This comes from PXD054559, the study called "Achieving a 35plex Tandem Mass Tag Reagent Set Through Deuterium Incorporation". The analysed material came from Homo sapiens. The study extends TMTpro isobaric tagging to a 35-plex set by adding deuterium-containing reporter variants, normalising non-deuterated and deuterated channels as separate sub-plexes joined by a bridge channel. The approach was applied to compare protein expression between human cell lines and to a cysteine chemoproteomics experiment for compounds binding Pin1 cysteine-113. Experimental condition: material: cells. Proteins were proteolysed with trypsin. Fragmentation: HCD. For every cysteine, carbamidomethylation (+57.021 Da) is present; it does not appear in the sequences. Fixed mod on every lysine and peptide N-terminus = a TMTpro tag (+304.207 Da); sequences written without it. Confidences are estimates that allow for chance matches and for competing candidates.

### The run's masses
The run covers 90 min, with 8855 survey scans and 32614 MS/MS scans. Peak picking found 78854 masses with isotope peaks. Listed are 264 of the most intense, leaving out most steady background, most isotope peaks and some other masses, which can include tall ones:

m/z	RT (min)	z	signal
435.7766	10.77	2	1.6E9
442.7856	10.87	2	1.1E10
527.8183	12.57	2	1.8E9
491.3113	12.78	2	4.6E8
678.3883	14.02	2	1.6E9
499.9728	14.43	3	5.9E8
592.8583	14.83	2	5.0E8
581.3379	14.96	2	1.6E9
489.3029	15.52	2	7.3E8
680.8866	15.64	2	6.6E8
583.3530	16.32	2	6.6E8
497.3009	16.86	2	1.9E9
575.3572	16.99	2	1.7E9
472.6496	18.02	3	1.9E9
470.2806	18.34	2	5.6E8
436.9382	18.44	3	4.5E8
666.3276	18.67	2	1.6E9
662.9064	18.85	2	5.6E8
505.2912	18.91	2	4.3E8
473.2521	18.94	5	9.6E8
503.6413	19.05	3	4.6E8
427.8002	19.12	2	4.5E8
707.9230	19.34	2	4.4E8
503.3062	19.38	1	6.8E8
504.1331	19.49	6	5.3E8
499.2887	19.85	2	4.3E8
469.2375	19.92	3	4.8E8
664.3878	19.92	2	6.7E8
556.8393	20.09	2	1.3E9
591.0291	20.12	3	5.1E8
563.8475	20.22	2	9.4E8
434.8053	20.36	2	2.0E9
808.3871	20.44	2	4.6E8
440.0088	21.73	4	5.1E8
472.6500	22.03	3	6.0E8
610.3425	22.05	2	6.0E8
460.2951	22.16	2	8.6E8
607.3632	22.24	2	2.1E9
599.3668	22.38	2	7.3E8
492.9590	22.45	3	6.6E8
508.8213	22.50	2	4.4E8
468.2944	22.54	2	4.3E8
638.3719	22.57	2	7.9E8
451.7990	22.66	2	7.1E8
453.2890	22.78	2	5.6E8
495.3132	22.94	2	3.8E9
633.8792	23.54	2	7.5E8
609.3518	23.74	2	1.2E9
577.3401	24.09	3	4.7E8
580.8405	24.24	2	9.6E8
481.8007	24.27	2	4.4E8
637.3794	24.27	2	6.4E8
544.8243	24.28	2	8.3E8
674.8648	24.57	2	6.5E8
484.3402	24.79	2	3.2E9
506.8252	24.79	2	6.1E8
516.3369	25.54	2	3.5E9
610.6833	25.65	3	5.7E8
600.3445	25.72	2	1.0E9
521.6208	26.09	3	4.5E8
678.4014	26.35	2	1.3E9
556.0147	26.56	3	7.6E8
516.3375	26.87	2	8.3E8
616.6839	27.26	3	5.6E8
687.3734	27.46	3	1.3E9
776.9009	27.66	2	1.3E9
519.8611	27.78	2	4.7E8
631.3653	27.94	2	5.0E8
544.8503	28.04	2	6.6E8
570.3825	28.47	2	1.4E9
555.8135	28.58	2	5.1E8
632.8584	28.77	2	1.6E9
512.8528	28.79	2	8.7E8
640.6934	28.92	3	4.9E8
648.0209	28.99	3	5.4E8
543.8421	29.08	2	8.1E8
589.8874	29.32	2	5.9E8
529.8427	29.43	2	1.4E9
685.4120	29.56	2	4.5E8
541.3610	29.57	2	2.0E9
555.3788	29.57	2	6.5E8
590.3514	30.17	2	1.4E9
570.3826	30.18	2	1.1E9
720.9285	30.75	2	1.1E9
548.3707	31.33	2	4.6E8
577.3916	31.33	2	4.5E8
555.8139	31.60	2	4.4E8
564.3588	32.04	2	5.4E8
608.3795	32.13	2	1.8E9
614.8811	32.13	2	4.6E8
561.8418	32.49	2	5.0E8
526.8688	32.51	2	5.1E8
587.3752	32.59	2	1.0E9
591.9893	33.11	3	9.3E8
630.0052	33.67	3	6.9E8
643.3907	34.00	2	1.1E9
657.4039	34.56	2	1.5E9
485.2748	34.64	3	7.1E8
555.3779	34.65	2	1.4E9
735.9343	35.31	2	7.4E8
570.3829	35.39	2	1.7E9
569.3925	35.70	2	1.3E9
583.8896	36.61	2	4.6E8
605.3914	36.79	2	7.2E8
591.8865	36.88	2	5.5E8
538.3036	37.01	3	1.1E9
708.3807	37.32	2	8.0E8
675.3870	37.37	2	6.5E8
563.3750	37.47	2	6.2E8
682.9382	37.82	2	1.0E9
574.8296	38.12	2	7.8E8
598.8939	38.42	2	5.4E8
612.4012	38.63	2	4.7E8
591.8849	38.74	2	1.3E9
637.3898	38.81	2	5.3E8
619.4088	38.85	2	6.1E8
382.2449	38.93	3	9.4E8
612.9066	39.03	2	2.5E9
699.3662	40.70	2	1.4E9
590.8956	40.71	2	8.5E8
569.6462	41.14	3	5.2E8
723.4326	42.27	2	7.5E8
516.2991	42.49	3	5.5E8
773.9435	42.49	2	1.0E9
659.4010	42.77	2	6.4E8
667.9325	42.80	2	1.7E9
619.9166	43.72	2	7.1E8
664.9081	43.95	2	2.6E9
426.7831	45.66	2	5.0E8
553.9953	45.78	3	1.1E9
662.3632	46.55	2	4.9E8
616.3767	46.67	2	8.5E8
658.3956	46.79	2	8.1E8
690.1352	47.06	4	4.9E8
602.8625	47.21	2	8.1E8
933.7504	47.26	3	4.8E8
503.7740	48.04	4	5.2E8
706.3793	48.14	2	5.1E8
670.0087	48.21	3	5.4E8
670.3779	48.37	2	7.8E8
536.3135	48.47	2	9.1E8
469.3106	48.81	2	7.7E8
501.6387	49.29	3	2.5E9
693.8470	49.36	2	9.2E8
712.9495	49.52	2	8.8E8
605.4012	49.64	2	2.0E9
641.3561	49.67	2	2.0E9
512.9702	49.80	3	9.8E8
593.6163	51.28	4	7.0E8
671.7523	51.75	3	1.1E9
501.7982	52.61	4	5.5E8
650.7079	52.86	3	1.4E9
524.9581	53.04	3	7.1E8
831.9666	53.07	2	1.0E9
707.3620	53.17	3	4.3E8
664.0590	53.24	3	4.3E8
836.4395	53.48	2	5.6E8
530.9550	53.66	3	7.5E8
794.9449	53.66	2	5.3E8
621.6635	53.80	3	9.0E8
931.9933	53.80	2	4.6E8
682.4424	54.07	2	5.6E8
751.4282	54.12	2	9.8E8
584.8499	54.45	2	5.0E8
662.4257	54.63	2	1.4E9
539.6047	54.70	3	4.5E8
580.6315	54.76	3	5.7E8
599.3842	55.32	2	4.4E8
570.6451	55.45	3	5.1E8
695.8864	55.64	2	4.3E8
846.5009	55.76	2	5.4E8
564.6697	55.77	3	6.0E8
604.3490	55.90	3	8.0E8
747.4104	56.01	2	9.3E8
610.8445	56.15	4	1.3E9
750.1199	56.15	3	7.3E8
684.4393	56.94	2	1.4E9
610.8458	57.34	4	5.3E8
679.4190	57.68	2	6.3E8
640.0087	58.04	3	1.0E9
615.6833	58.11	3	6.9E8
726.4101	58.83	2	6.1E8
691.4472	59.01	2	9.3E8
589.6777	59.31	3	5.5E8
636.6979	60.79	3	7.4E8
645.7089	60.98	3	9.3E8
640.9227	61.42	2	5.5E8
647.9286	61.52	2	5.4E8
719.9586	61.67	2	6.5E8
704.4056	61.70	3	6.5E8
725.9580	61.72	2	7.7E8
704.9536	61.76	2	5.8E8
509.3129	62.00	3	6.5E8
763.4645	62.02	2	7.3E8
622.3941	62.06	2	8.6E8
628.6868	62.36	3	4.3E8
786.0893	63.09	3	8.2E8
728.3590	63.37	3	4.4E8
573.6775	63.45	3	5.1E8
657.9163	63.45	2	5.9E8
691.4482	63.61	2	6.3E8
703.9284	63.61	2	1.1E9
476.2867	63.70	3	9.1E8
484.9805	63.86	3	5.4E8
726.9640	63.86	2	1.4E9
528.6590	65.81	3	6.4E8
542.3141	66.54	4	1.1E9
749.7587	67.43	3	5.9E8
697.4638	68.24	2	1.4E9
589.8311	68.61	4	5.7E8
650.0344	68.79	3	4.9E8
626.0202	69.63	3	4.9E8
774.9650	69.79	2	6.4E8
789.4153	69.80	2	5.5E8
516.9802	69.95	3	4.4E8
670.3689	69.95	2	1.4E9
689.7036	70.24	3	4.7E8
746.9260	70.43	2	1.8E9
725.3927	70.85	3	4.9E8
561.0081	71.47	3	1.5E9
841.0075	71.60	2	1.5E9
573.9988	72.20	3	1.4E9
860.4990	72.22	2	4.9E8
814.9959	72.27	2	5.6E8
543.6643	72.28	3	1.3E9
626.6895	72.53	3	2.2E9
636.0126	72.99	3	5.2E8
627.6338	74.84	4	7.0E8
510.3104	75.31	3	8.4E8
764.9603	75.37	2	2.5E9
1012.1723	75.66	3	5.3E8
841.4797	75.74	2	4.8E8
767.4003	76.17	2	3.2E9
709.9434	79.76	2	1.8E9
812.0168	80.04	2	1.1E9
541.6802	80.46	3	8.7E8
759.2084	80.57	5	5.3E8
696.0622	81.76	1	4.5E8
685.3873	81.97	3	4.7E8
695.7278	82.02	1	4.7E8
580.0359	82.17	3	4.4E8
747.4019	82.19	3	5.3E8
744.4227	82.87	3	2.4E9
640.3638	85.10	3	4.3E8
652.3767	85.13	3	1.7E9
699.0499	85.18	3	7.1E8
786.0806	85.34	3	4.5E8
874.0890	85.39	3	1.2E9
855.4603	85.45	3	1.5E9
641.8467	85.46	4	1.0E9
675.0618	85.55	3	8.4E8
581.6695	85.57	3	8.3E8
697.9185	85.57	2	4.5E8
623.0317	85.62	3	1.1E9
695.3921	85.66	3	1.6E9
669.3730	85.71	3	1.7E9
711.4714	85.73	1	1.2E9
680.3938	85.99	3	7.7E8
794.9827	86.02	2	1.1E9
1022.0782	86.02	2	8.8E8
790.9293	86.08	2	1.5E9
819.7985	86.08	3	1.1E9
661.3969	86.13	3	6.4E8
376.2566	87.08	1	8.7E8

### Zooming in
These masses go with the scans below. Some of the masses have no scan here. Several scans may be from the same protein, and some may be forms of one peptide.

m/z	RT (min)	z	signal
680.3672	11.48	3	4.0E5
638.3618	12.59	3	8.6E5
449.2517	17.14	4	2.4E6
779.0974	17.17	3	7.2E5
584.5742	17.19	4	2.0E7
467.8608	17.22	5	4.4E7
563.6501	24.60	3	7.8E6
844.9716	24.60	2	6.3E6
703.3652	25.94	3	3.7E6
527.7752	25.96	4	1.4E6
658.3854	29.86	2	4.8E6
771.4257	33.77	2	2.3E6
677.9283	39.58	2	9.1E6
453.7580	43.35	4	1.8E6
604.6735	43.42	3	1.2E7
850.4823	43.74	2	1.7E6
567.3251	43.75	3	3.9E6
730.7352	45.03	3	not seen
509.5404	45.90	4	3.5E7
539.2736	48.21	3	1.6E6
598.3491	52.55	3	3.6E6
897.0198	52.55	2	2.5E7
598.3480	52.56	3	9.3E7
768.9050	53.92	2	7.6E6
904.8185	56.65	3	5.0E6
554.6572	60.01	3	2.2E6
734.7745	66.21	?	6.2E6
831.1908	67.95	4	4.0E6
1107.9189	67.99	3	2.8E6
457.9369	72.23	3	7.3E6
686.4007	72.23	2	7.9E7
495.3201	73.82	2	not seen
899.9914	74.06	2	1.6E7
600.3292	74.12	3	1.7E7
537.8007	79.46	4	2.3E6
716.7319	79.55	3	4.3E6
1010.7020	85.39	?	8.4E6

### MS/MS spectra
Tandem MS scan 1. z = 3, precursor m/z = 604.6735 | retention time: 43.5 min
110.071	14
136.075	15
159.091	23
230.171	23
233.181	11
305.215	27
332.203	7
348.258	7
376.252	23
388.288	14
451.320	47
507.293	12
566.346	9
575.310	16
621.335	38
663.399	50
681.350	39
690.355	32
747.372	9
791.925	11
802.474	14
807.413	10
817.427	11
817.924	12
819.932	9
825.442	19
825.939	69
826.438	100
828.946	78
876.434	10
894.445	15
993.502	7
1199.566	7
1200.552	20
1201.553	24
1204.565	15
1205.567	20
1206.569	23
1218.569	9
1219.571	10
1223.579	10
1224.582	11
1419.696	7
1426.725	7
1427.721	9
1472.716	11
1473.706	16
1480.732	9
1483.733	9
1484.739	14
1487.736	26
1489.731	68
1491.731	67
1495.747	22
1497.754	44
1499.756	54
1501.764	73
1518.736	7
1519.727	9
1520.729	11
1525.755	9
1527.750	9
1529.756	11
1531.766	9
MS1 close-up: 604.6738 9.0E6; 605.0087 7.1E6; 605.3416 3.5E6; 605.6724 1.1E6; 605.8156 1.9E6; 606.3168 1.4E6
Peak annotations: 663.40 [y3+], 451.32 [y1+], 681.35 [b9++], 621.34 [b3+], 305.22 [intact tag], 376.25 [b1+], 159.09 [W immonium], 575.31 [b7++], 894.45 [b5+], 802.47 [y4-NH3+], 507.29 [b2+], 876.43 [b5-H2O+], 807.41 [b4+], 566.35 [y2+], 348.26 [a1+], 332.20 [y3++]
Peptide call: AMNWSVRPDK - 0.99
From: DDB1- and CUL4-associated factor 7 (DCAF7, P61962)

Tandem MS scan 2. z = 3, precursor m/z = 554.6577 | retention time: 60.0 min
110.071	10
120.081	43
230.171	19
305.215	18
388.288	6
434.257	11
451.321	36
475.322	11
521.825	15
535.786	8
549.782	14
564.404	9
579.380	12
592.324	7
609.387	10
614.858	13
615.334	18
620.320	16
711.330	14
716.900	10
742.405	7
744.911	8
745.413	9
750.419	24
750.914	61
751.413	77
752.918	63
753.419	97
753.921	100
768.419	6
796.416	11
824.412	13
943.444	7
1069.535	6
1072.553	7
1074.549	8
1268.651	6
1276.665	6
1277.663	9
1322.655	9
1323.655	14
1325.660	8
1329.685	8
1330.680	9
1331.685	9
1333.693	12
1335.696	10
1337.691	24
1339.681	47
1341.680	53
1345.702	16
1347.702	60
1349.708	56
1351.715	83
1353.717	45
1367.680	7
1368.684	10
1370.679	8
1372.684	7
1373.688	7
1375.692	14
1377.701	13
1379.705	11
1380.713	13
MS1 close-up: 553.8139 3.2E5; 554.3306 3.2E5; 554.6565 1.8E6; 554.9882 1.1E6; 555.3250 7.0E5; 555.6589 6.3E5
Peak annotations: none
Peptide call: unassigned

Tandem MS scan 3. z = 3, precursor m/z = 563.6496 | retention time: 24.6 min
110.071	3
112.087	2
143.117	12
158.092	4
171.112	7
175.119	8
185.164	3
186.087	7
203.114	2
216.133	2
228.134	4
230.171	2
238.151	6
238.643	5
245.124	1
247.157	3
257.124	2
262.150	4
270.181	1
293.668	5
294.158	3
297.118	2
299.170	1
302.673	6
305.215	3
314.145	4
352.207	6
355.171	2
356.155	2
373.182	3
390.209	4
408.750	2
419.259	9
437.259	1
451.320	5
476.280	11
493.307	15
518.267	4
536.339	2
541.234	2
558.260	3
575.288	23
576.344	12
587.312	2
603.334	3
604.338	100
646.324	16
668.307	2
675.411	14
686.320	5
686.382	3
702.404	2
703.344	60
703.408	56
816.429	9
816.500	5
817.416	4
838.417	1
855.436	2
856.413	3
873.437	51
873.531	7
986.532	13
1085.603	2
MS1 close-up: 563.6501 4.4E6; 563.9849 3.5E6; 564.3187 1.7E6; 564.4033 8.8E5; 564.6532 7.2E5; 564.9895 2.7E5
Peak annotations: 604.34 [b3+], 703.34 [y7+], 703.41 [b4+], 575.29 [y5+], 646.32 [y6+], 675.41 [a4+], 986.53 [y10+], 576.34 [a3+], 143.12 [internal-IG-CO], 476.28 [b2+], 816.43 [y8+], 419.26 [b1+], 175.12 [y1+], 186.09 [internal-GQ], 171.11 [internal-IG], 686.32 [y7-NH3+], 262.15 [y2+], 390.21 [y3+], 314.15 [internal-GQQ], 228.13 [internal-QV], 518.27 [y4+], 158.09 [y1-NH3+], 856.41 [y9-NH3+], 373.18 [y3-NH3+], 305.22 [intact tag], 558.26 [y5-NH3+], 686.38 [b4-NH3+], 587.31 [b3-NH3+], 257.12 [internal-QQ], 112.09 [R-NH3 immonium], 855.44 [y9-H2O+], 1085.60 [y11+], 245.12 [y2-NH3+], 270.18 [internal-VIG], 299.17 [internal-GIGA]
Peptide call: NGQVIGIGAGQQSR - 0.99
From: Bifunctional purine biosynthesis protein ATIC (ATIC, P31939)

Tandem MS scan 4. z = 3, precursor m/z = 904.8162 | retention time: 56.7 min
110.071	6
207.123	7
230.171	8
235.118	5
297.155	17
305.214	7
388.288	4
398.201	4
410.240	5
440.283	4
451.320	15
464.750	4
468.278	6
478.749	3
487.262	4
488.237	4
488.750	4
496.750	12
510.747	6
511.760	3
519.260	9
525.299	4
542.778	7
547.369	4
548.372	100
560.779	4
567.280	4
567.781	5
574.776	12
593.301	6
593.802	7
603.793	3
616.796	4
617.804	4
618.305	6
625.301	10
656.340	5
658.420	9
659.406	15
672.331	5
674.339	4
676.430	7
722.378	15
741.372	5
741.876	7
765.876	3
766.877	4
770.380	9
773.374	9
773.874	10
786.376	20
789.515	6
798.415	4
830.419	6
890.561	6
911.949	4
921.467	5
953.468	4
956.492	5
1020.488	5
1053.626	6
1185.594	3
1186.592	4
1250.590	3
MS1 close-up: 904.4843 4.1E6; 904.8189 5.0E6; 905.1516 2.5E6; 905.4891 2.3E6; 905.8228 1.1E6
Peak annotations: 548.37 [y2+], 786.38 [b4+], 722.38 [b4-CH4SO+], 451.32 [y1+], 659.41 [y3-NH3+], 574.78 [b7++], 625.30 [b8++], 773.87 [b11++], 658.42 [y3-H2O+], 207.12 [internal-PH-CO], 305.21 [intact tag], 676.43 [y3+], 890.56 [y5+], 510.75 [b6++], 110.07 [H immonium], 789.52 [y4+], 468.28 [b1+], 1053.63 [y6+], 235.12 [internal-PH], 672.33 [b3+], 956.49 [b6-CH4SO+], 1020.49 [b6+], 440.28 [a1+], 953.47 [b14-H2O++], 525.30 [b2+], 398.20 [internal-QTPA], 911.95 [b13++], 1186.59 [b8-CH4SO+ 13C], 1185.59 [b8-CH4SO+]
Peptide call: YGM[Oxidation]NPHQTPAQ[Deamidated]LYTLQPK - 0.60; YGM[Oxidation]NPHQTPAQLYTLQPK via the M+1 peak - 0.30
From: Bifunctional purine biosynthesis protein ATIC (ATIC, P31939)

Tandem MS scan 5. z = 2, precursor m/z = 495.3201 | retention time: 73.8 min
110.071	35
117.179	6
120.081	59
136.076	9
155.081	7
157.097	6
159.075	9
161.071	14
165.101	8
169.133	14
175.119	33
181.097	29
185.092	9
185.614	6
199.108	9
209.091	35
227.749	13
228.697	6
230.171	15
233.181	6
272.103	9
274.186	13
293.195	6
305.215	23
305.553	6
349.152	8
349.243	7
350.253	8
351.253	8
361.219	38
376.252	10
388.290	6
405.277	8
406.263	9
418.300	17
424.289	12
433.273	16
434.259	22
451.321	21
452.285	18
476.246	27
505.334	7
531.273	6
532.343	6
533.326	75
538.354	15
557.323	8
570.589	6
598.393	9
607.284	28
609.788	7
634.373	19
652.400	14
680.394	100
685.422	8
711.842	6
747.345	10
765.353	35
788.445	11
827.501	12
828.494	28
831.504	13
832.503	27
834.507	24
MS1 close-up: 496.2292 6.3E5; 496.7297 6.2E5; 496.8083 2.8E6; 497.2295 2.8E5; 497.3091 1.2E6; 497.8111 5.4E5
Peak annotations: none
Peptide call: no reliable match

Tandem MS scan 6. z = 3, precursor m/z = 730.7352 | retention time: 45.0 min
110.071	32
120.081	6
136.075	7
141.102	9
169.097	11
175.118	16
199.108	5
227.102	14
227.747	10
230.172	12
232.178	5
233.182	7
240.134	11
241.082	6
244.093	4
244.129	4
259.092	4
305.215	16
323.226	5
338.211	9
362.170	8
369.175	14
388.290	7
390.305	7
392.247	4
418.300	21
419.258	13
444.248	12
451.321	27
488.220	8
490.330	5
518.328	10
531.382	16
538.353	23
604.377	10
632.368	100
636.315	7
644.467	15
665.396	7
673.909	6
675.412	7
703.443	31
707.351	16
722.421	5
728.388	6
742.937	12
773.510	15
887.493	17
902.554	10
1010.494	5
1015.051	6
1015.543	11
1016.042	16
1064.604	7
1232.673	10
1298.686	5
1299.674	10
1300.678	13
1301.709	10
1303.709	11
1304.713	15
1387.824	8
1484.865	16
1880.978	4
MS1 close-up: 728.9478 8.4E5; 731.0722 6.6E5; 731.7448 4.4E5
Peak annotations: 110.07 [H immonium], 451.32 [y1+], 538.35 [y2+], 418.30 [b1+], 887.49 [y5+], 531.38 [b2+], 305.22 [intact tag], 644.47 [b3+], 773.51 [b4+], 1304.71 [b9+ 13C], 444.25 [y5++], 1303.71 [b9+], 902.55 [b5+], 1232.67 [b8+], 338.21 [y3++], 636.32 [y9-NH3++], 675.41 [y3+], 390.31 [a1+]
Peptide call: ILIEESQDAPDHSK - 0.99
From: Transcription factor E2F7 (E2F7, Q96AV8)

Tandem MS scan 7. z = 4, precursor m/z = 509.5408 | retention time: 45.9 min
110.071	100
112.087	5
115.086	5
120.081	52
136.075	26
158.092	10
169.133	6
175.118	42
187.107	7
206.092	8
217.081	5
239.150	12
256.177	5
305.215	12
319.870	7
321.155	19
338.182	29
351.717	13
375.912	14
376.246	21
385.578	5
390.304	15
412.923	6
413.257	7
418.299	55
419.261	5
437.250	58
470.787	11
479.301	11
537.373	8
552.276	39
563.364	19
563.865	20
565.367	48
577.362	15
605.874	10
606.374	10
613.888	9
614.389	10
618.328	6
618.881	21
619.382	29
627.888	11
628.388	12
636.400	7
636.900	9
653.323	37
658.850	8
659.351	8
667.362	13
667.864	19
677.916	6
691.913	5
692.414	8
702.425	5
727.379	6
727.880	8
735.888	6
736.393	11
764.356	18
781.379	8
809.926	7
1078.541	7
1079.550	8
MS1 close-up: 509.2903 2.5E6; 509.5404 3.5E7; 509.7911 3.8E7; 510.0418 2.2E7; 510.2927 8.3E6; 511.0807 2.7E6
Peak annotations: 110.07 [H immonium], 437.25 [y3+], 418.30 [b1+], 120.08 [F immonium], 565.37 [b2+], 175.12 [y1+], 552.28 [y4+], 653.32 [y5+], 338.18 [y2+], 619.38 [b8-H2O++ 13C], 136.08 [Y immonium], 618.88 [b8-H2O++], 321.16 [y2-NH3+], 667.86 [y11++ 13C], 764.36 [y6-NH3+], 577.36 [b7++], 390.30 [a1+], 667.36 [y11++], 351.72 [b3++], 628.39 [b8++ 13C], 305.22 [intact tag], 479.30 [b5++], 736.39 [y12++ 13C], 627.89 [b8++], 470.79 [b5-NH3++], 158.09 [y1-NH3+], 537.37 [a2+], 692.41 [b9++ 13C], 659.35 [y11-NH3++ 13C], 727.88 [y12-NH3++ 13C], 1079.55 [y9+ 13C], 781.38 [y6+], 658.85 [y11-NH3++], 319.87 [b5+++], 1078.54 [y9+], 735.89 [y12++], 727.38 [y12-NH3++], 702.43 [b3+], 217.08 [internal-TD], 691.91 [b9++], 112.09 [R-NH3 immonium], 256.18 [internal-VR]
Peptide call: LFHVRPVTQTDVYR - 0.99
From: Rho-associated protein kinase 2 (ROCK2, O75116)

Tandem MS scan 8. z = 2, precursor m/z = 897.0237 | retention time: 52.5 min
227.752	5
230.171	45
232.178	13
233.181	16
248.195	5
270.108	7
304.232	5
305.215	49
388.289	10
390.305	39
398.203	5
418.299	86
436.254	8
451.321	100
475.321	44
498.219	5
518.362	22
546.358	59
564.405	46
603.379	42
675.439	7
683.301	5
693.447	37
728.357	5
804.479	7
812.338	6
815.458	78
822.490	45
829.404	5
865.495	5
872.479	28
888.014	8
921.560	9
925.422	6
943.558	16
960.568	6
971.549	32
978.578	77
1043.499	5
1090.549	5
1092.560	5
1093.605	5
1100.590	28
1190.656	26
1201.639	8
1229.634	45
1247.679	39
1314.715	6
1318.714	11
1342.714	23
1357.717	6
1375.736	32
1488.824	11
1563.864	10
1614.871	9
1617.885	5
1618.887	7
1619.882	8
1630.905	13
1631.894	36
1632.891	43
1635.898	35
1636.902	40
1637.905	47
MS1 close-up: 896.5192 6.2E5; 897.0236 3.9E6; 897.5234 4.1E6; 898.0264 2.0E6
Peak annotations: 451.32 [y1+], 418.30 [b1+], 815.46 [b6+], 978.58 [y6+], 546.36 [b3+], 305.22 [intact tag], 564.41 [y2+], 1229.63 [b10+], 822.49 [y4+], 475.32 [b2+], 603.38 [b4+], 390.31 [a1+], 1247.68 [y9+], 693.45 [y3+], 971.55 [b8+], 1375.74 [y11+], 872.48 [b7+], 1100.59 [b9+], 1190.66 [y8+], 1342.71 [b11+], 518.36 [a3+], 943.56 [a8+], 1318.71 [y10+], 921.56 [y5+], 888.01 [precursor-H2O++], 1201.64 [a10+], 675.44 [y3-H2O+], 804.48 [y4-H2O+], 270.11 [internal-GPD], 960.57 [y6-H2O+], 1357.72 [y11-H2O+], 1314.72 [a11+], 1093.61 [y7+], 498.22 [internal-PDGVE]
Peptide call: LGAGPDGVEEIK - 0.90
From: Ribosomal protein S6 kinase alpha-3 (RPS6KA3, P51812)

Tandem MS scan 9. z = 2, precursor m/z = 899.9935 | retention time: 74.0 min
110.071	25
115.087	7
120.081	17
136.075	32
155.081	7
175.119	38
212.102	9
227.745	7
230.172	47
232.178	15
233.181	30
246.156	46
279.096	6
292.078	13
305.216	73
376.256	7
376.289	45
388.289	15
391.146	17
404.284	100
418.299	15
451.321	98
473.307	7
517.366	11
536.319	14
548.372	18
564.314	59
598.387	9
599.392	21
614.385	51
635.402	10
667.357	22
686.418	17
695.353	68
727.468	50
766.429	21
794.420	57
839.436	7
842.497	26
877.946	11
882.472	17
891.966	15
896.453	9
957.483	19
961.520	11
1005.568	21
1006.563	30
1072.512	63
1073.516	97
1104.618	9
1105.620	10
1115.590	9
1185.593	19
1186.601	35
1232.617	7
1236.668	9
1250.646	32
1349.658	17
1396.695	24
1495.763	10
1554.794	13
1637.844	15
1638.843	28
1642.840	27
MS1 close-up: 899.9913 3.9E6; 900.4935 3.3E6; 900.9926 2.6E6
Peak annotations: 404.28 [b1+], 451.32 [y1+], 305.22 [intact tag], 695.35 [b3+], 1072.51 [b6+], 564.31 [b2+], 794.42 [b4+], 614.39 [y2+], 727.47 [y3+], 376.29 [a1+], 136.08 [Y immonium], 842.50 [y4+], 667.36 [a3+], 1005.57 [y5+], 766.43 [a4+], 957.48 [b5+], 1185.59 [b7+], 391.15 [internal-CMV], 536.32 [a2+], 292.08 [internal-CM], 1105.62 [y6+ 13C], 1104.62 [y6+], 279.10 [internal-YD]
Peptide call: VCMVYDLYK - 0.99
From: Bifunctional purine biosynthesis protein ATIC (ATIC, P31939)

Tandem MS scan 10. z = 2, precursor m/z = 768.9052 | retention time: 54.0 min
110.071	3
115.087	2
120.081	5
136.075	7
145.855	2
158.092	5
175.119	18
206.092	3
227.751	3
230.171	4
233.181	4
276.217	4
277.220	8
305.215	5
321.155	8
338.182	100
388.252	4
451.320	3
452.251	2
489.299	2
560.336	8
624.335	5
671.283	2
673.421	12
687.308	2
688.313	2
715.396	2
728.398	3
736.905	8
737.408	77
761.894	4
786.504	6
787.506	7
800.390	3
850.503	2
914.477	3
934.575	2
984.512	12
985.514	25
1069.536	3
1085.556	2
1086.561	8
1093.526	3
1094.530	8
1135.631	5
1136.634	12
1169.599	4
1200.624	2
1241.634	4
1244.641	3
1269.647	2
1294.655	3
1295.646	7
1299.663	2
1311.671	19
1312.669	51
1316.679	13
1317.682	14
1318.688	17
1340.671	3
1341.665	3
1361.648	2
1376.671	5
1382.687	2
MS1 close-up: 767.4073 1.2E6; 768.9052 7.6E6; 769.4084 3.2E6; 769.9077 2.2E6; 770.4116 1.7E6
Peak annotations: 338.18 [y2+], 737.41 [b4+], 175.12 [y1+], 673.42 [b4-CH4SO+], 984.51 [y8+], 560.34 [b3-CH4SO+], 736.91 [precursor-CH4SO++], 321.16 [y2-NH3+], 136.08 [Y immonium], 786.50 [b5-CH4SO+], 120.08 [F immonium], 1135.63 [b8-CH4SO+], 158.09 [y1-NH3+], 305.22 [intact tag], 624.34 [b3+], 800.39 [y6+], 1085.56 [y9+], 850.50 [b5+], 452.25 [b1+], 687.31 [y5+], 489.30 [b2-CH4SO+]
Peptide call: M[Oxidation]TAIIFSDYR - 0.99
From: Golgi apparatus protein 1 (GLG1, Q92896)

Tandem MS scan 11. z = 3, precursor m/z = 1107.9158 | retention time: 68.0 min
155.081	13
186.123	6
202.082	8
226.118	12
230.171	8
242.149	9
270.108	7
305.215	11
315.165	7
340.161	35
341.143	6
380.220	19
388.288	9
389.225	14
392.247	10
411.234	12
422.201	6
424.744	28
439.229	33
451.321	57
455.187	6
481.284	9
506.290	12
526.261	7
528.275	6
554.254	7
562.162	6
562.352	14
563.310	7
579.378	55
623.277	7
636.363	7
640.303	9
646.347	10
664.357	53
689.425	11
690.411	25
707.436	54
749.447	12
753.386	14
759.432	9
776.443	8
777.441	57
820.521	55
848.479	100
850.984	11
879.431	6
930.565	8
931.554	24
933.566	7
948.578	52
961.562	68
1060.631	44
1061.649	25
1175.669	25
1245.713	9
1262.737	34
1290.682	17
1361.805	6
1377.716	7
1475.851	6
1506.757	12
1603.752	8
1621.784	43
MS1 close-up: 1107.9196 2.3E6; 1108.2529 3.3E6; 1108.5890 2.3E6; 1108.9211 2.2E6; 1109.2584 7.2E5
Peak annotations: 848.48 [b6+], 961.56 [b7+], 777.44 [b5+], 451.32 [y1+], 579.38 [y2+], 820.52 [y4+], 707.44 [y3+], 664.36 [b4+], 948.58 [y5+], 1060.63 [b8+], 1621.78 [b13+], 340.16 [internal-PGAN], 1262.74 [y8+], 439.23 [internal-PGANV], 690.41 [y3-NH3+], 931.55 [y5-NH3+], 1290.68 [b10+], 562.35 [y2-NH3+], 155.08 [internal-PG], 226.12 [internal-PGA], 506.29 [b2+], 749.45 [a5+], 1506.76 [b12+], 689.43 [y3-H2O+], 850.98 [y13++], 305.22 [intact tag], 646.35 [b4-H2O+], 392.25 [b1+], 759.43 [b5-H2O+], 242.15 [internal-IQ], 1245.71 [y8-NH3+], 202.08 [internal-SN], 1377.72 [b11+], 526.26 [internal-PGANVS], 636.36 [a4+], 563.31 [b3+], 933.57 [a7+], 270.11 [internal-DPG], 315.17 [internal-SNI], 341.14 [internal-DPGA], 1475.85 [y10+], 1361.81 [y9+]
Peptide call: SNGTIALVDDSEDPGANVSNIQLQQK - 0.99
From: Coiled-coil domain-containing protein 91 (CCDC91, Q7Z6B0)

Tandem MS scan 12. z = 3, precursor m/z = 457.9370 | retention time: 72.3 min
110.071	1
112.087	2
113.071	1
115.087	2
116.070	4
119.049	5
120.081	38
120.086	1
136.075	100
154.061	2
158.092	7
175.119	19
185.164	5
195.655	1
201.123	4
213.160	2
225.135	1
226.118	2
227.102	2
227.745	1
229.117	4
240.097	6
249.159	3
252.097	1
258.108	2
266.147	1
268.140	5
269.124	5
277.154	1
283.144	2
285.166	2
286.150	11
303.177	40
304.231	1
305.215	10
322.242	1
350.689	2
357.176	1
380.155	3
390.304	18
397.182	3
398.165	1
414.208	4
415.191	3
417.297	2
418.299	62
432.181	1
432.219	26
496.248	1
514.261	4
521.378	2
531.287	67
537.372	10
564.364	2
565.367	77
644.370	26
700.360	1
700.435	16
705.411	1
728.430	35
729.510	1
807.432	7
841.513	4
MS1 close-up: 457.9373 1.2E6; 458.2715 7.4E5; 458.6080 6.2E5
Peak annotations: 136.08 [Y immonium], 565.37 [b2+], 531.29 [y4+], 418.30 [b1+], 303.18 [y2+], 120.08 [F immonium], 728.43 [b3+], 432.22 [y3+], 644.37 [y5+], 175.12 [y1+], 390.30 [a1+], 700.44 [a3+], 286.15 [y2-NH3+], 537.37 [a2+], 305.22 [intact tag], 807.43 [y6+], 158.09 [y1-NH3+], 240.10 [internal-EQ-H2O], 185.16 [internal-IV-CO], 201.12 [internal-VE-CO], 414.21 [y3-H2O+], 841.51 [b4+], 514.26 [y4-NH3+], 229.12 [internal-VE], 249.16 [internal-YI-CO], 415.19 [y3-NH3+], 213.16 [internal-IV], 112.09 [R-NH3 immonium], 258.11 [internal-EQ], 285.17 [y2-H2O+], 277.15 [internal-YI], 266.15 [y4++], 357.18 [internal-VEQ]
Peptide call: IFYIVEQR - 0.99
From: Histidine--tRNA ligase, mitochondrial (HARS2, P49590)

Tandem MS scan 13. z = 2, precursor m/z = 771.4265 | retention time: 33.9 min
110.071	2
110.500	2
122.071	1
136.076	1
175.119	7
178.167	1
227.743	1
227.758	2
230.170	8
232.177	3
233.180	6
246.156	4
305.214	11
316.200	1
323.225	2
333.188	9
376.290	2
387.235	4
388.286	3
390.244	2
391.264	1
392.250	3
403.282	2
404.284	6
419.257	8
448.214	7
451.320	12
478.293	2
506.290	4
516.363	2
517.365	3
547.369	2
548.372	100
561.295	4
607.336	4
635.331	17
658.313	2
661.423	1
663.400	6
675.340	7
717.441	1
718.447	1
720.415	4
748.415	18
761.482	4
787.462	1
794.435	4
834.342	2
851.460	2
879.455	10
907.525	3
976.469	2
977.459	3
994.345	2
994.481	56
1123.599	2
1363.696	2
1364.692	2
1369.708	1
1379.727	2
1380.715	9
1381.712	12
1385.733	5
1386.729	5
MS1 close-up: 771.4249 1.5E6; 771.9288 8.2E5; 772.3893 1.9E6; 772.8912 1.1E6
Peak annotations: 548.37 [y2+], 994.48 [b6+], 748.42 [b4+], 635.33 [b3+], 451.32 [y1+], 305.21 [intact tag], 879.46 [b5+], 419.26 [b1+], 663.40 [y3+], 794.44 [y4+], 506.29 [b2+], 720.42 [a4+], 607.34 [a3+], 907.53 [y5+], 977.46 [b6-NH3+], 976.47 [b6-H2O+], 851.46 [a5+], 1123.60 [y7+], 478.29 [a2+], 391.26 [a1+]
Peptide call: NSELMDPK - 0.99
From: Golgi apparatus protein 1 (GLG1, Q92896)

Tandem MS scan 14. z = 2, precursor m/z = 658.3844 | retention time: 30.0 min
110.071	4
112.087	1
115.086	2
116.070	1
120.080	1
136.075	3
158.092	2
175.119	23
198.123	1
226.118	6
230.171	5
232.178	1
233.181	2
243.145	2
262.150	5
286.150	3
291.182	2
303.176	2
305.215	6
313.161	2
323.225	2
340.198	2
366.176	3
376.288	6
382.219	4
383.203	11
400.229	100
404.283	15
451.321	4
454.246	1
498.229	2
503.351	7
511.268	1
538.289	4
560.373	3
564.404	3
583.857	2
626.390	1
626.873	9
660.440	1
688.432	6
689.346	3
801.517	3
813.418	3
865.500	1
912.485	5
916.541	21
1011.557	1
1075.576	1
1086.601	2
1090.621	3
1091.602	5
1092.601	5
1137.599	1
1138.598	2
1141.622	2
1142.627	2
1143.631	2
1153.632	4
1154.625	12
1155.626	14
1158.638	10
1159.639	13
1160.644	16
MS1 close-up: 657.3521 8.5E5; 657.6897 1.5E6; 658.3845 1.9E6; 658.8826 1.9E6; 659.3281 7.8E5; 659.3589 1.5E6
Peak annotations: 400.23 [y3+], 175.12 [y1+], 916.54 [b6+], 404.28 [b1+], 383.20 [y3-NH3+], 503.35 [b2+], 688.43 [b4+], 226.12 [internal-PQ], 376.29 [a1+], 305.22 [intact tag], 912.49 [y8+], 382.22 [y3-H2O+], 286.15 [y2-NH3+], 560.37 [b3+], 813.42 [y7+], 801.52 [b5+], 158.09 [y1-NH3+], 498.23 [y4-NH3+], 303.18 [y2+], 660.44 [a4+], 112.09 [R-NH3 immonium], 198.12 [internal-PQ-CO]
Peptide call: VVGQLDPQR - 0.99
From: Glutaminyl-peptide cyclotransferase-like protein (QPCTL, Q9NXS2)

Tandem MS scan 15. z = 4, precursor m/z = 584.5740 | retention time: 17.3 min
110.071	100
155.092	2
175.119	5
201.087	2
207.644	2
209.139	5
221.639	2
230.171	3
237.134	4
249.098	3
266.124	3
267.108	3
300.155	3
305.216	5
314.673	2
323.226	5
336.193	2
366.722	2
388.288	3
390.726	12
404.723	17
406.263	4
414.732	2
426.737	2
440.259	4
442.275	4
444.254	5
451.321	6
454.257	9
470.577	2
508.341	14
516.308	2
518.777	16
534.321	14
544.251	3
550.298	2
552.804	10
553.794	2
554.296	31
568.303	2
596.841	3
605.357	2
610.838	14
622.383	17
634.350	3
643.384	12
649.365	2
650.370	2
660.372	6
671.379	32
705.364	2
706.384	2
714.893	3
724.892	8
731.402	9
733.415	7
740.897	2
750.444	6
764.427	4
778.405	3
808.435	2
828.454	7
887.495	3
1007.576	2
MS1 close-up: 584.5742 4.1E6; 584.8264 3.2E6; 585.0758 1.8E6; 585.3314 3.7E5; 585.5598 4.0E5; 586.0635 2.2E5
Peak annotations: 110.07 [H immonium], 671.38 [b3+], 554.30 [b7++], 404.72 [b4++], 622.38 [y3+], 518.78 [b6++], 610.84 [b8++], 534.32 [b2+], 508.34 [y2+], 643.38 [a3+], 454.26 [b5++], 724.89 [b10++], 733.42 [y4-NH3+], 750.44 [y4+], 451.32 [y1+], 660.37 [b9++], 444.25 [y5++], 305.22 [intact tag], 209.14 [internal-HV-CO], 237.13 [internal-HV], 764.43 [y11++], 406.26 [b1+], 887.50 [y5+], 714.89 [y10++], 267.11 [internal-EH], 249.10 [internal-EH-H2O], 266.12 [internal-QH], 300.16 [internal-VEA], 808.44 [b4+], 706.38 [y10-NH3++], 336.19 [b3++], 650.37 [y9++], 605.36 [y3-NH3+], 516.31 [b2-H2O+], 201.09 [internal-EA]
Peptide call: TQHHVEALVEHQNGK - 0.99
From: Large ribosomal subunit protein uL18m (MRPL18, Q9H0U6)

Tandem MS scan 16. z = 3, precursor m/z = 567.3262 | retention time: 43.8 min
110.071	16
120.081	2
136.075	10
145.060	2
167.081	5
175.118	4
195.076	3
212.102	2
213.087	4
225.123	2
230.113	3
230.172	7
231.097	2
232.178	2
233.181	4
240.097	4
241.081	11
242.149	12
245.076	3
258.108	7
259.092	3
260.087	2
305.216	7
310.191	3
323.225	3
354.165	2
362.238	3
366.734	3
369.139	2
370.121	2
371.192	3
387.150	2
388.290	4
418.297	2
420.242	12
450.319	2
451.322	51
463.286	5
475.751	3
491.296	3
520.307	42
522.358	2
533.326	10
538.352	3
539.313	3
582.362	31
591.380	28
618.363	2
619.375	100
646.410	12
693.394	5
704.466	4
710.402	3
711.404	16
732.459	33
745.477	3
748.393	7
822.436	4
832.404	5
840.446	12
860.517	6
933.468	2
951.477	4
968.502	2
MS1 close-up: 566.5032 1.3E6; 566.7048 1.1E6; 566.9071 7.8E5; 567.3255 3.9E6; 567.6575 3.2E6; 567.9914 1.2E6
Peak annotations: 619.38 [b4+], 451.32 [y1+], 520.31 [b3+], 732.46 [b5+], 582.36 [y2+], 591.38 [a4+], 711.40 [y3+], 840.45 [y4+], 242.15 [internal-LQ], 241.08 [internal-EE-H2O], 258.11 [internal-QE], 305.22 [intact tag], 860.52 [b6+], 693.39 [y3-H2O+], 463.29 [b2+], 704.47 [a5+], 240.10 [internal-QE-H2O], 822.44 [y4-H2O+], 951.48 [y5-NH3+], 259.09 [internal-EE], 475.75 [y5-H2O++], 230.11 [internal-QE-CO], 371.19 [internal-LQE], 362.24 [b1+], 369.14 [internal-QEE-H2O], 231.10 [internal-EE-CO], 968.50 [y5+], 387.15 [internal-QEE]
Peptide call: GTGVLQEEMK - 0.90
From: Conserved oligomeric Golgi complex subunit 1 (COG1, Q8WTW3)

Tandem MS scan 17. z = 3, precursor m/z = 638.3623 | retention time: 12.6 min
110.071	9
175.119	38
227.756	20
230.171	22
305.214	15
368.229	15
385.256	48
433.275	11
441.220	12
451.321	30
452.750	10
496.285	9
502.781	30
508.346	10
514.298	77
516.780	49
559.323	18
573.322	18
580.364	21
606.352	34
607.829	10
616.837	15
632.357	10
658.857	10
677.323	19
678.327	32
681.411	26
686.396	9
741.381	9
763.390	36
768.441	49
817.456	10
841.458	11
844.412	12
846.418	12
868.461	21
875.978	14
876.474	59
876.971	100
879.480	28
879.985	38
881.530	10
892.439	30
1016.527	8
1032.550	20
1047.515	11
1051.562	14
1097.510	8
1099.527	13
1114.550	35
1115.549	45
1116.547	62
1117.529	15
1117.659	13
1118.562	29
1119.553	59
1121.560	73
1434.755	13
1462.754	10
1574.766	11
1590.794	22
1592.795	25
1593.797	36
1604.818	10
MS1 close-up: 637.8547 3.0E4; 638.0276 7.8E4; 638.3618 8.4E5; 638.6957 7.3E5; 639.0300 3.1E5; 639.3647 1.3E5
Peak annotations: 768.44 [y4+], 516.78 [b6++], 451.32 [y1+], 681.41 [y3+], 580.36 [y2+], 1032.55 [b6+], 573.32 [b7++], 616.84 [b8++], 305.21 [intact tag], 1434.76 [y10-H2O+], 452.75 [b5++], 607.83 [b8-H2O++], 817.46 [b4+], 632.36 [precursor-H2O+++], 881.53 [y5+], 1462.75 [b10+], 686.40 [b3-NH3+]
Peptide call: RNQNSQISTEK - 0.99
From: Rho-associated protein kinase 2 (ROCK2, O75116)

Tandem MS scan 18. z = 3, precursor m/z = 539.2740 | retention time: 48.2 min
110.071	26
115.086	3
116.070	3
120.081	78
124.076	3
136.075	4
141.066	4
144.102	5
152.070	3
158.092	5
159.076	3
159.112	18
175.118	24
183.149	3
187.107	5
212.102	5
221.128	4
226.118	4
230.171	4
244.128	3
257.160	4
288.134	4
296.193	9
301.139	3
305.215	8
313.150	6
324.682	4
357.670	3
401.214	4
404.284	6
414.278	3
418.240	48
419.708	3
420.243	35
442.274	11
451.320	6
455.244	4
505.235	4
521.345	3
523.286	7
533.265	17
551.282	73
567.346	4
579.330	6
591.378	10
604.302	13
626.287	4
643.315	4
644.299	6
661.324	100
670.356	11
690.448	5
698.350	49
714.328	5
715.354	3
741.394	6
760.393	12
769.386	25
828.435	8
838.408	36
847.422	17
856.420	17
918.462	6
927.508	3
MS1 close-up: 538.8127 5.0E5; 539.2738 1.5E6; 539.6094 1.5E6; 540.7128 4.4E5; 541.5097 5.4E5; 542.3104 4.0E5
Peak annotations: 661.32 [y7+], 120.08 [F immonium], 551.28 [b2+], 698.35 [b3+], 418.24 [y4+], 838.41 [b5-H2O+], 420.24 [b1+], 769.39 [b4+], 175.12 [y1+], 159.11 [internal-SV-CO], 533.27 [y5+], 856.42 [b5+], 847.42 [y9+], 604.30 [y6+], 760.39 [y8+], 670.36 [a3+], 305.22 [intact tag], 523.29 [a2+], 918.46 [y10+], 741.39 [a4+], 644.30 [y7-NH3+], 187.11 [internal-SV], 158.09 [y1-NH3+], 643.32 [y7-H2O+], 401.21 [y4-NH3+], 257.16 [y2-NH3+], 141.07 [internal-AS-H2O], 226.12 [internal-SVG-H2O], 159.08 [internal-AS], 244.13 [internal-SVG]
Peptide call: DMFASVGADGSVR - 0.99
From: DDB1- and CUL4-associated factor 7 (DCAF7, P61962)

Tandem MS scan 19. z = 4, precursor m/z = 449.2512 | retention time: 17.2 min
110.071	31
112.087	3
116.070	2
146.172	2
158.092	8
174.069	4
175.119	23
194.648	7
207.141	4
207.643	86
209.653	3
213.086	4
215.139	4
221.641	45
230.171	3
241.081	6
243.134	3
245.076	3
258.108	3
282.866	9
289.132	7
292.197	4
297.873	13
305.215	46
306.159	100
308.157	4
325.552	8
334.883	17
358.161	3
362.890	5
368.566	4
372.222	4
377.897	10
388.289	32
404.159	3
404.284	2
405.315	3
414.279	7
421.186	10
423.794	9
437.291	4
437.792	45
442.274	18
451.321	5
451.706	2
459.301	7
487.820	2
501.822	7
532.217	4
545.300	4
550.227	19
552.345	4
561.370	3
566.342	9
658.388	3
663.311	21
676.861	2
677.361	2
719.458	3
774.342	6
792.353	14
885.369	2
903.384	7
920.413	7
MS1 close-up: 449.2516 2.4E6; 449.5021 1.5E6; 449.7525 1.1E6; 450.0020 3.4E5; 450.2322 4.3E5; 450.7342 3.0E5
Peak annotations: 306.16 [y2+], 305.22 [intact tag], 437.79 [b2++], 221.64 [b1++], 110.07 [H immonium], 175.12 [y1+], 663.31 [y5+], 550.23 [y4+], 442.27 [b1+], 334.88 [b3+++], 792.35 [y6+], 421.19 [y3+], 377.90 [b4+++], 566.34 [b4++], 158.09 [y1-NH3+], 920.41 [y7+], 289.13 [y2-NH3+], 414.28 [a1+], 903.38 [y7-NH3+], 501.82 [b3++], 774.34 [y6-H2O+], 215.14 [internal-EL-CO], 292.20 [b2+++], 532.22 [y4-H2O+], 358.16 [internal-LED], 404.16 [y3-NH3+], 561.37 [internal-KQ], 112.09 [R-NH3 immonium], 258.11 [internal-QE], 243.13 [internal-EL], 245.08 [internal-ED], 451.71 [y7-H2O++], 677.36 [y8++ 13C], 676.86 [y8++]
Peptide call: HKQELEDMR - 0.99
From: Coiled-coil domain-containing protein 91 (CCDC91, Q7Z6B0)

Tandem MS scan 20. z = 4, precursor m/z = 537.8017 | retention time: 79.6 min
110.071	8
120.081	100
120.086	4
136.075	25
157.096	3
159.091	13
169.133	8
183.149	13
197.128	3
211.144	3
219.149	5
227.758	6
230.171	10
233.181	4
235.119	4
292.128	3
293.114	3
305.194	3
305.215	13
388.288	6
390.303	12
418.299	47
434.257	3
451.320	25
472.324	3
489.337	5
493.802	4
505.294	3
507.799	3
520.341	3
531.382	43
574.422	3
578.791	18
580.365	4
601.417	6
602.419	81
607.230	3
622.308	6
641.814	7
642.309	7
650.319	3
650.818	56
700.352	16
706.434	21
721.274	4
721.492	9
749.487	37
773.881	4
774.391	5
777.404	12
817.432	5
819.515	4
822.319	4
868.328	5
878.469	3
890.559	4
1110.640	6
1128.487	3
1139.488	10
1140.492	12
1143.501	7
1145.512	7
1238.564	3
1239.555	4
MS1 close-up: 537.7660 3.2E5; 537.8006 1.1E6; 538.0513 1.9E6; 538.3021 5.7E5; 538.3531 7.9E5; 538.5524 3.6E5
Peak annotations: 120.08 [F immonium], 602.42 [b3+], 650.82 [y9++], 418.30 [b1+], 531.38 [b2+], 749.49 [b4+], 451.32 [y1+], 578.79 [y7++], 700.35 [y10++], 305.22 [intact tag], 390.30 [a1+], 721.49 [a4+], 169.13 [internal-PV-CO], 642.31 [y9-NH3++], 641.81 [y9-H2O++], 622.31 [y8++], 580.37 [y2+], 773.88 [y11++], 574.42 [a3+], 197.13 [internal-PV], 157.10 [internal-VG]
Peptide call: IIAFVGSPVEDNEK and a sodium ion in place of a proton (+21.982 Da), position not fixed by the fragments - 0.90
From: 26S proteasome non-ATPase regulatory subunit 4 (PSMD4, P55036)

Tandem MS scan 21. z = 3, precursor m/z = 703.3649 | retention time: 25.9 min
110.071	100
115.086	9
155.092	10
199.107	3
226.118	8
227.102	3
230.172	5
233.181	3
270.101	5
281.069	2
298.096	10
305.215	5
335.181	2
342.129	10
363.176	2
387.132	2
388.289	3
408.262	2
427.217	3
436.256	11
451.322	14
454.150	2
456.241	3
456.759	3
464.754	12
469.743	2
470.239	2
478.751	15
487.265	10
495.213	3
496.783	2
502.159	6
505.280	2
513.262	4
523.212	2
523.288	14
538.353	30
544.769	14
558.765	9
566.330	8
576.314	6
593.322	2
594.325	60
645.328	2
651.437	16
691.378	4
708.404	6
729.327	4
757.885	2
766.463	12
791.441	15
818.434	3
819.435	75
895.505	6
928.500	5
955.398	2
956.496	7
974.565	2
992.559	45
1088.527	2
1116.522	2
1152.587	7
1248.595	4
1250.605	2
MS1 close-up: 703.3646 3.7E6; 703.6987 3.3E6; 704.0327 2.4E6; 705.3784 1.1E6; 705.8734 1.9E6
Peak annotations: 110.07 [H immonium], 819.44 [b5+], 594.33 [b3+], 992.56 [y6+], 538.35 [y2+], 651.44 [y3+], 791.44 [a5+], 478.75 [b6++], 523.29 [b2+], 451.32 [y1+], 766.46 [y4+], 436.26 [b1+], 342.13 [internal-PED], 298.10 [internal-HC], 558.77 [b7++], 566.33 [a3+], 226.12 [internal-PQ], 1152.59 [y7+], 956.50 [b6+], 895.51 [y5+], 576.31 [b3-H2O+], 502.16 [internal-CPED], 305.22 [intact tag], 270.10 [internal-HC-CO], 928.50 [a6+], 691.38 [b4+], 729.33 [b10++], 227.10 [internal-PE], 199.11 [internal-PE-CO], 505.28 [b2-H2O+], 1088.53 [a7+], 363.18 [internal-PQH], 496.78 [y6++], 1116.52 [b7+], 645.33 [y8++], 523.21 [internal-PQHC], 387.13 [internal-CPE], 408.26 [a1+], 757.89 [y10++], 470.24 [b6-NH3++], 469.74 [b6-H2O++]
Peptide call: MSAPQHCPEDISK - 0.99
From: Tyrosine-protein kinase Fer (FER, P16591)

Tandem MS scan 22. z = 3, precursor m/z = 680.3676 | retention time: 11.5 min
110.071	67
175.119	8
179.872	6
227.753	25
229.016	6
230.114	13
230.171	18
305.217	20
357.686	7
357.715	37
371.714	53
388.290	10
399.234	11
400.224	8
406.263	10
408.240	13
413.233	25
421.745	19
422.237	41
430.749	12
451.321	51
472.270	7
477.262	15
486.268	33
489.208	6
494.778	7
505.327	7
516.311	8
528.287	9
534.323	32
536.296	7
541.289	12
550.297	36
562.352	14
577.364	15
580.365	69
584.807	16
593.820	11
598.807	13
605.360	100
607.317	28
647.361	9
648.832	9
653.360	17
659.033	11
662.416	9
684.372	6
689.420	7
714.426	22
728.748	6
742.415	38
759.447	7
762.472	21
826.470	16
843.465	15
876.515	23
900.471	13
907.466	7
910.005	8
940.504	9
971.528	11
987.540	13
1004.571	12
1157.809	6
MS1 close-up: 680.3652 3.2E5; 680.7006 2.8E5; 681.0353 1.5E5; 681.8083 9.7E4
Peak annotations: 605.36 [b3+], 580.37 [y2+], 110.07 [H immonium], 371.71 [b4++], 451.32 [y1+], 422.24 [b5++], 742.42 [b4+], 550.30 [b7++], 486.27 [b6++], 534.32 [b2+], 607.32 [b8++], 413.23 [b5-H2O++], 876.52 [y5-CH4SO+], 714.43 [a4+], 762.47 [y4-CH4SO+], 305.22 [intact tag], 826.47 [y4+], 477.26 [b6-H2O++], 843.47 [b5+], 577.36 [a3+], 562.35 [y2-H2O+], 230.11 [internal-TQ], 1004.57 [y6-CH4SO+], 541.29 [b7-H2O++], 659.03 [precursor-CH4SO+++], 971.53 [b6+], 406.26 [b1+], 940.50 [y5+], 516.31 [b2-H2O+]
Peptide call: TQAHTQQNM[Oxidation]VEK - 0.99
From: NEDD4-binding protein 1 (N4BP1, O75113)

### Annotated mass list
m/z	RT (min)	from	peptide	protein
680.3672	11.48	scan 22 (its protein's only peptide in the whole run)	TQAHTQQNM[Oxidation]VEK	N4BP1 (rests on one peptide)
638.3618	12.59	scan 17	RNQNSQISTEK	ROCK2
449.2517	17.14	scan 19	HKQELEDMR	CCDC91
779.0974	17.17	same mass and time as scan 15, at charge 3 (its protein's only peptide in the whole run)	TQHHVEALVEHQNGK	MRPL18 (rests on one peptide)
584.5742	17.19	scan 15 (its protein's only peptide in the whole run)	TQHHVEALVEHQNGK	MRPL18 (rests on one peptide)
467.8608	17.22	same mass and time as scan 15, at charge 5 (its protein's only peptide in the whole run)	TQHHVEALVEHQNGK	MRPL18 (rests on one peptide)
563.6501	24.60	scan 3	NGQVIGIGAGQQSR	ATIC
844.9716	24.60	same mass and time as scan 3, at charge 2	NGQVIGIGAGQQSR	ATIC
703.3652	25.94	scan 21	MSAPQHCPEDISK	FER
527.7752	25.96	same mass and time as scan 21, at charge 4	MSAPQHCPEDISK	FER
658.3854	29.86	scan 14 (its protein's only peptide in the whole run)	VVGQLDPQR	QPCTL (rests on one peptide)
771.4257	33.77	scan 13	NSELMDPK	GLG1
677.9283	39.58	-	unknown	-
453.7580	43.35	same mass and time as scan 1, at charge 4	AMNWSVRPDK	DCAF7
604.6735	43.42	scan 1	AMNWSVRPDK	DCAF7
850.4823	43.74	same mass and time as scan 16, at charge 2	GTGVLQEEMK	COG1
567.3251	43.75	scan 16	GTGVLQEEMK	COG1
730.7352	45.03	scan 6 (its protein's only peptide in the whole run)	ILIEESQDAPDHSK	E2F7 (rests on one peptide)
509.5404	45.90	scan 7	LFHVRPVTQTDVYR	ROCK2
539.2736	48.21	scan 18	DMFASVGADGSVR	DCAF7
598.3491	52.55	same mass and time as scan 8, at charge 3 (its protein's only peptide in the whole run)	LGAGPDGVEEIK	RPS6KA3 (rests on one peptide)
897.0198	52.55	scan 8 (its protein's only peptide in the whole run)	LGAGPDGVEEIK	RPS6KA3 (rests on one peptide)
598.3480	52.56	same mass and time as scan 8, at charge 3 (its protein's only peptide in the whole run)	LGAGPDGVEEIK	RPS6KA3 (rests on one peptide)
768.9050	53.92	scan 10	M[Oxidation]TAIIFSDYR	GLG1
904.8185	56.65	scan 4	YGM[Oxidation]NPHQTPAQ[Deamidated]LYTLQPK (uncertain)	ATIC
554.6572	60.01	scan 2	unknown	-
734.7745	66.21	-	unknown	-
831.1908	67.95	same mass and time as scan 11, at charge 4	SNGTIALVDDSEDPGANVSNIQLQQK	CCDC91
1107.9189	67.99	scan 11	SNGTIALVDDSEDPGANVSNIQLQQK	CCDC91
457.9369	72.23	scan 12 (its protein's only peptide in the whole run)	IFYIVEQR	HARS2 (rests on one peptide)
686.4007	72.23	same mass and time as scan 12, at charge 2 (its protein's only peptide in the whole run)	IFYIVEQR	HARS2 (rests on one peptide)
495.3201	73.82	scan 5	unknown	-
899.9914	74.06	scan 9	VCMVYDLYK	ATIC
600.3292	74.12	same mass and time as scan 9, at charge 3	VCMVYDLYK	ATIC
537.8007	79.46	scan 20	IIAFVGSPVEDNEK with a sodium ion in place of a proton (+21.982 Da); the site is not settled	PSMD4
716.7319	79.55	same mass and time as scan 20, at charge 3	IIAFVGSPVEDNEK, carrying a sodium ion in place of a proton (+21.982 Da) at an undetermined site	PSMD4
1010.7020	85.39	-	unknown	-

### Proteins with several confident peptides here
- Scans 1 and 18: 2 peptides of DDB1- and CUL4-associated factor 7 (DCAF7, P61962). These scans cover residues 21-30 and 190-202 of its 342 residues.
- Scans 3, 4 and 9: 3 peptides of Bifunctional purine biosynthesis protein ATIC (ATIC, P31939). These scans cover residues 208-225, 286-294 and 438-451 of its 592 residues.
- Scans 7 and 17: 2 peptides of Rho-associated protein kinase 2 (ROCK2, O75116). These scans cover residues 546-556 and 1205-1218 of its 1388 residues.
- Scans 10 and 13: 2 peptides of Golgi apparatus protein 1 (GLG1, Q92896). These scans cover residues 223-232 and 909-916 of its 1179 residues.
- Scans 11 and 19: 2 peptides of Coiled-coil domain-containing protein 91 (CCDC91, Q7Z6B0). These scans cover residues 112-137 and 195-203 of its 441 residues.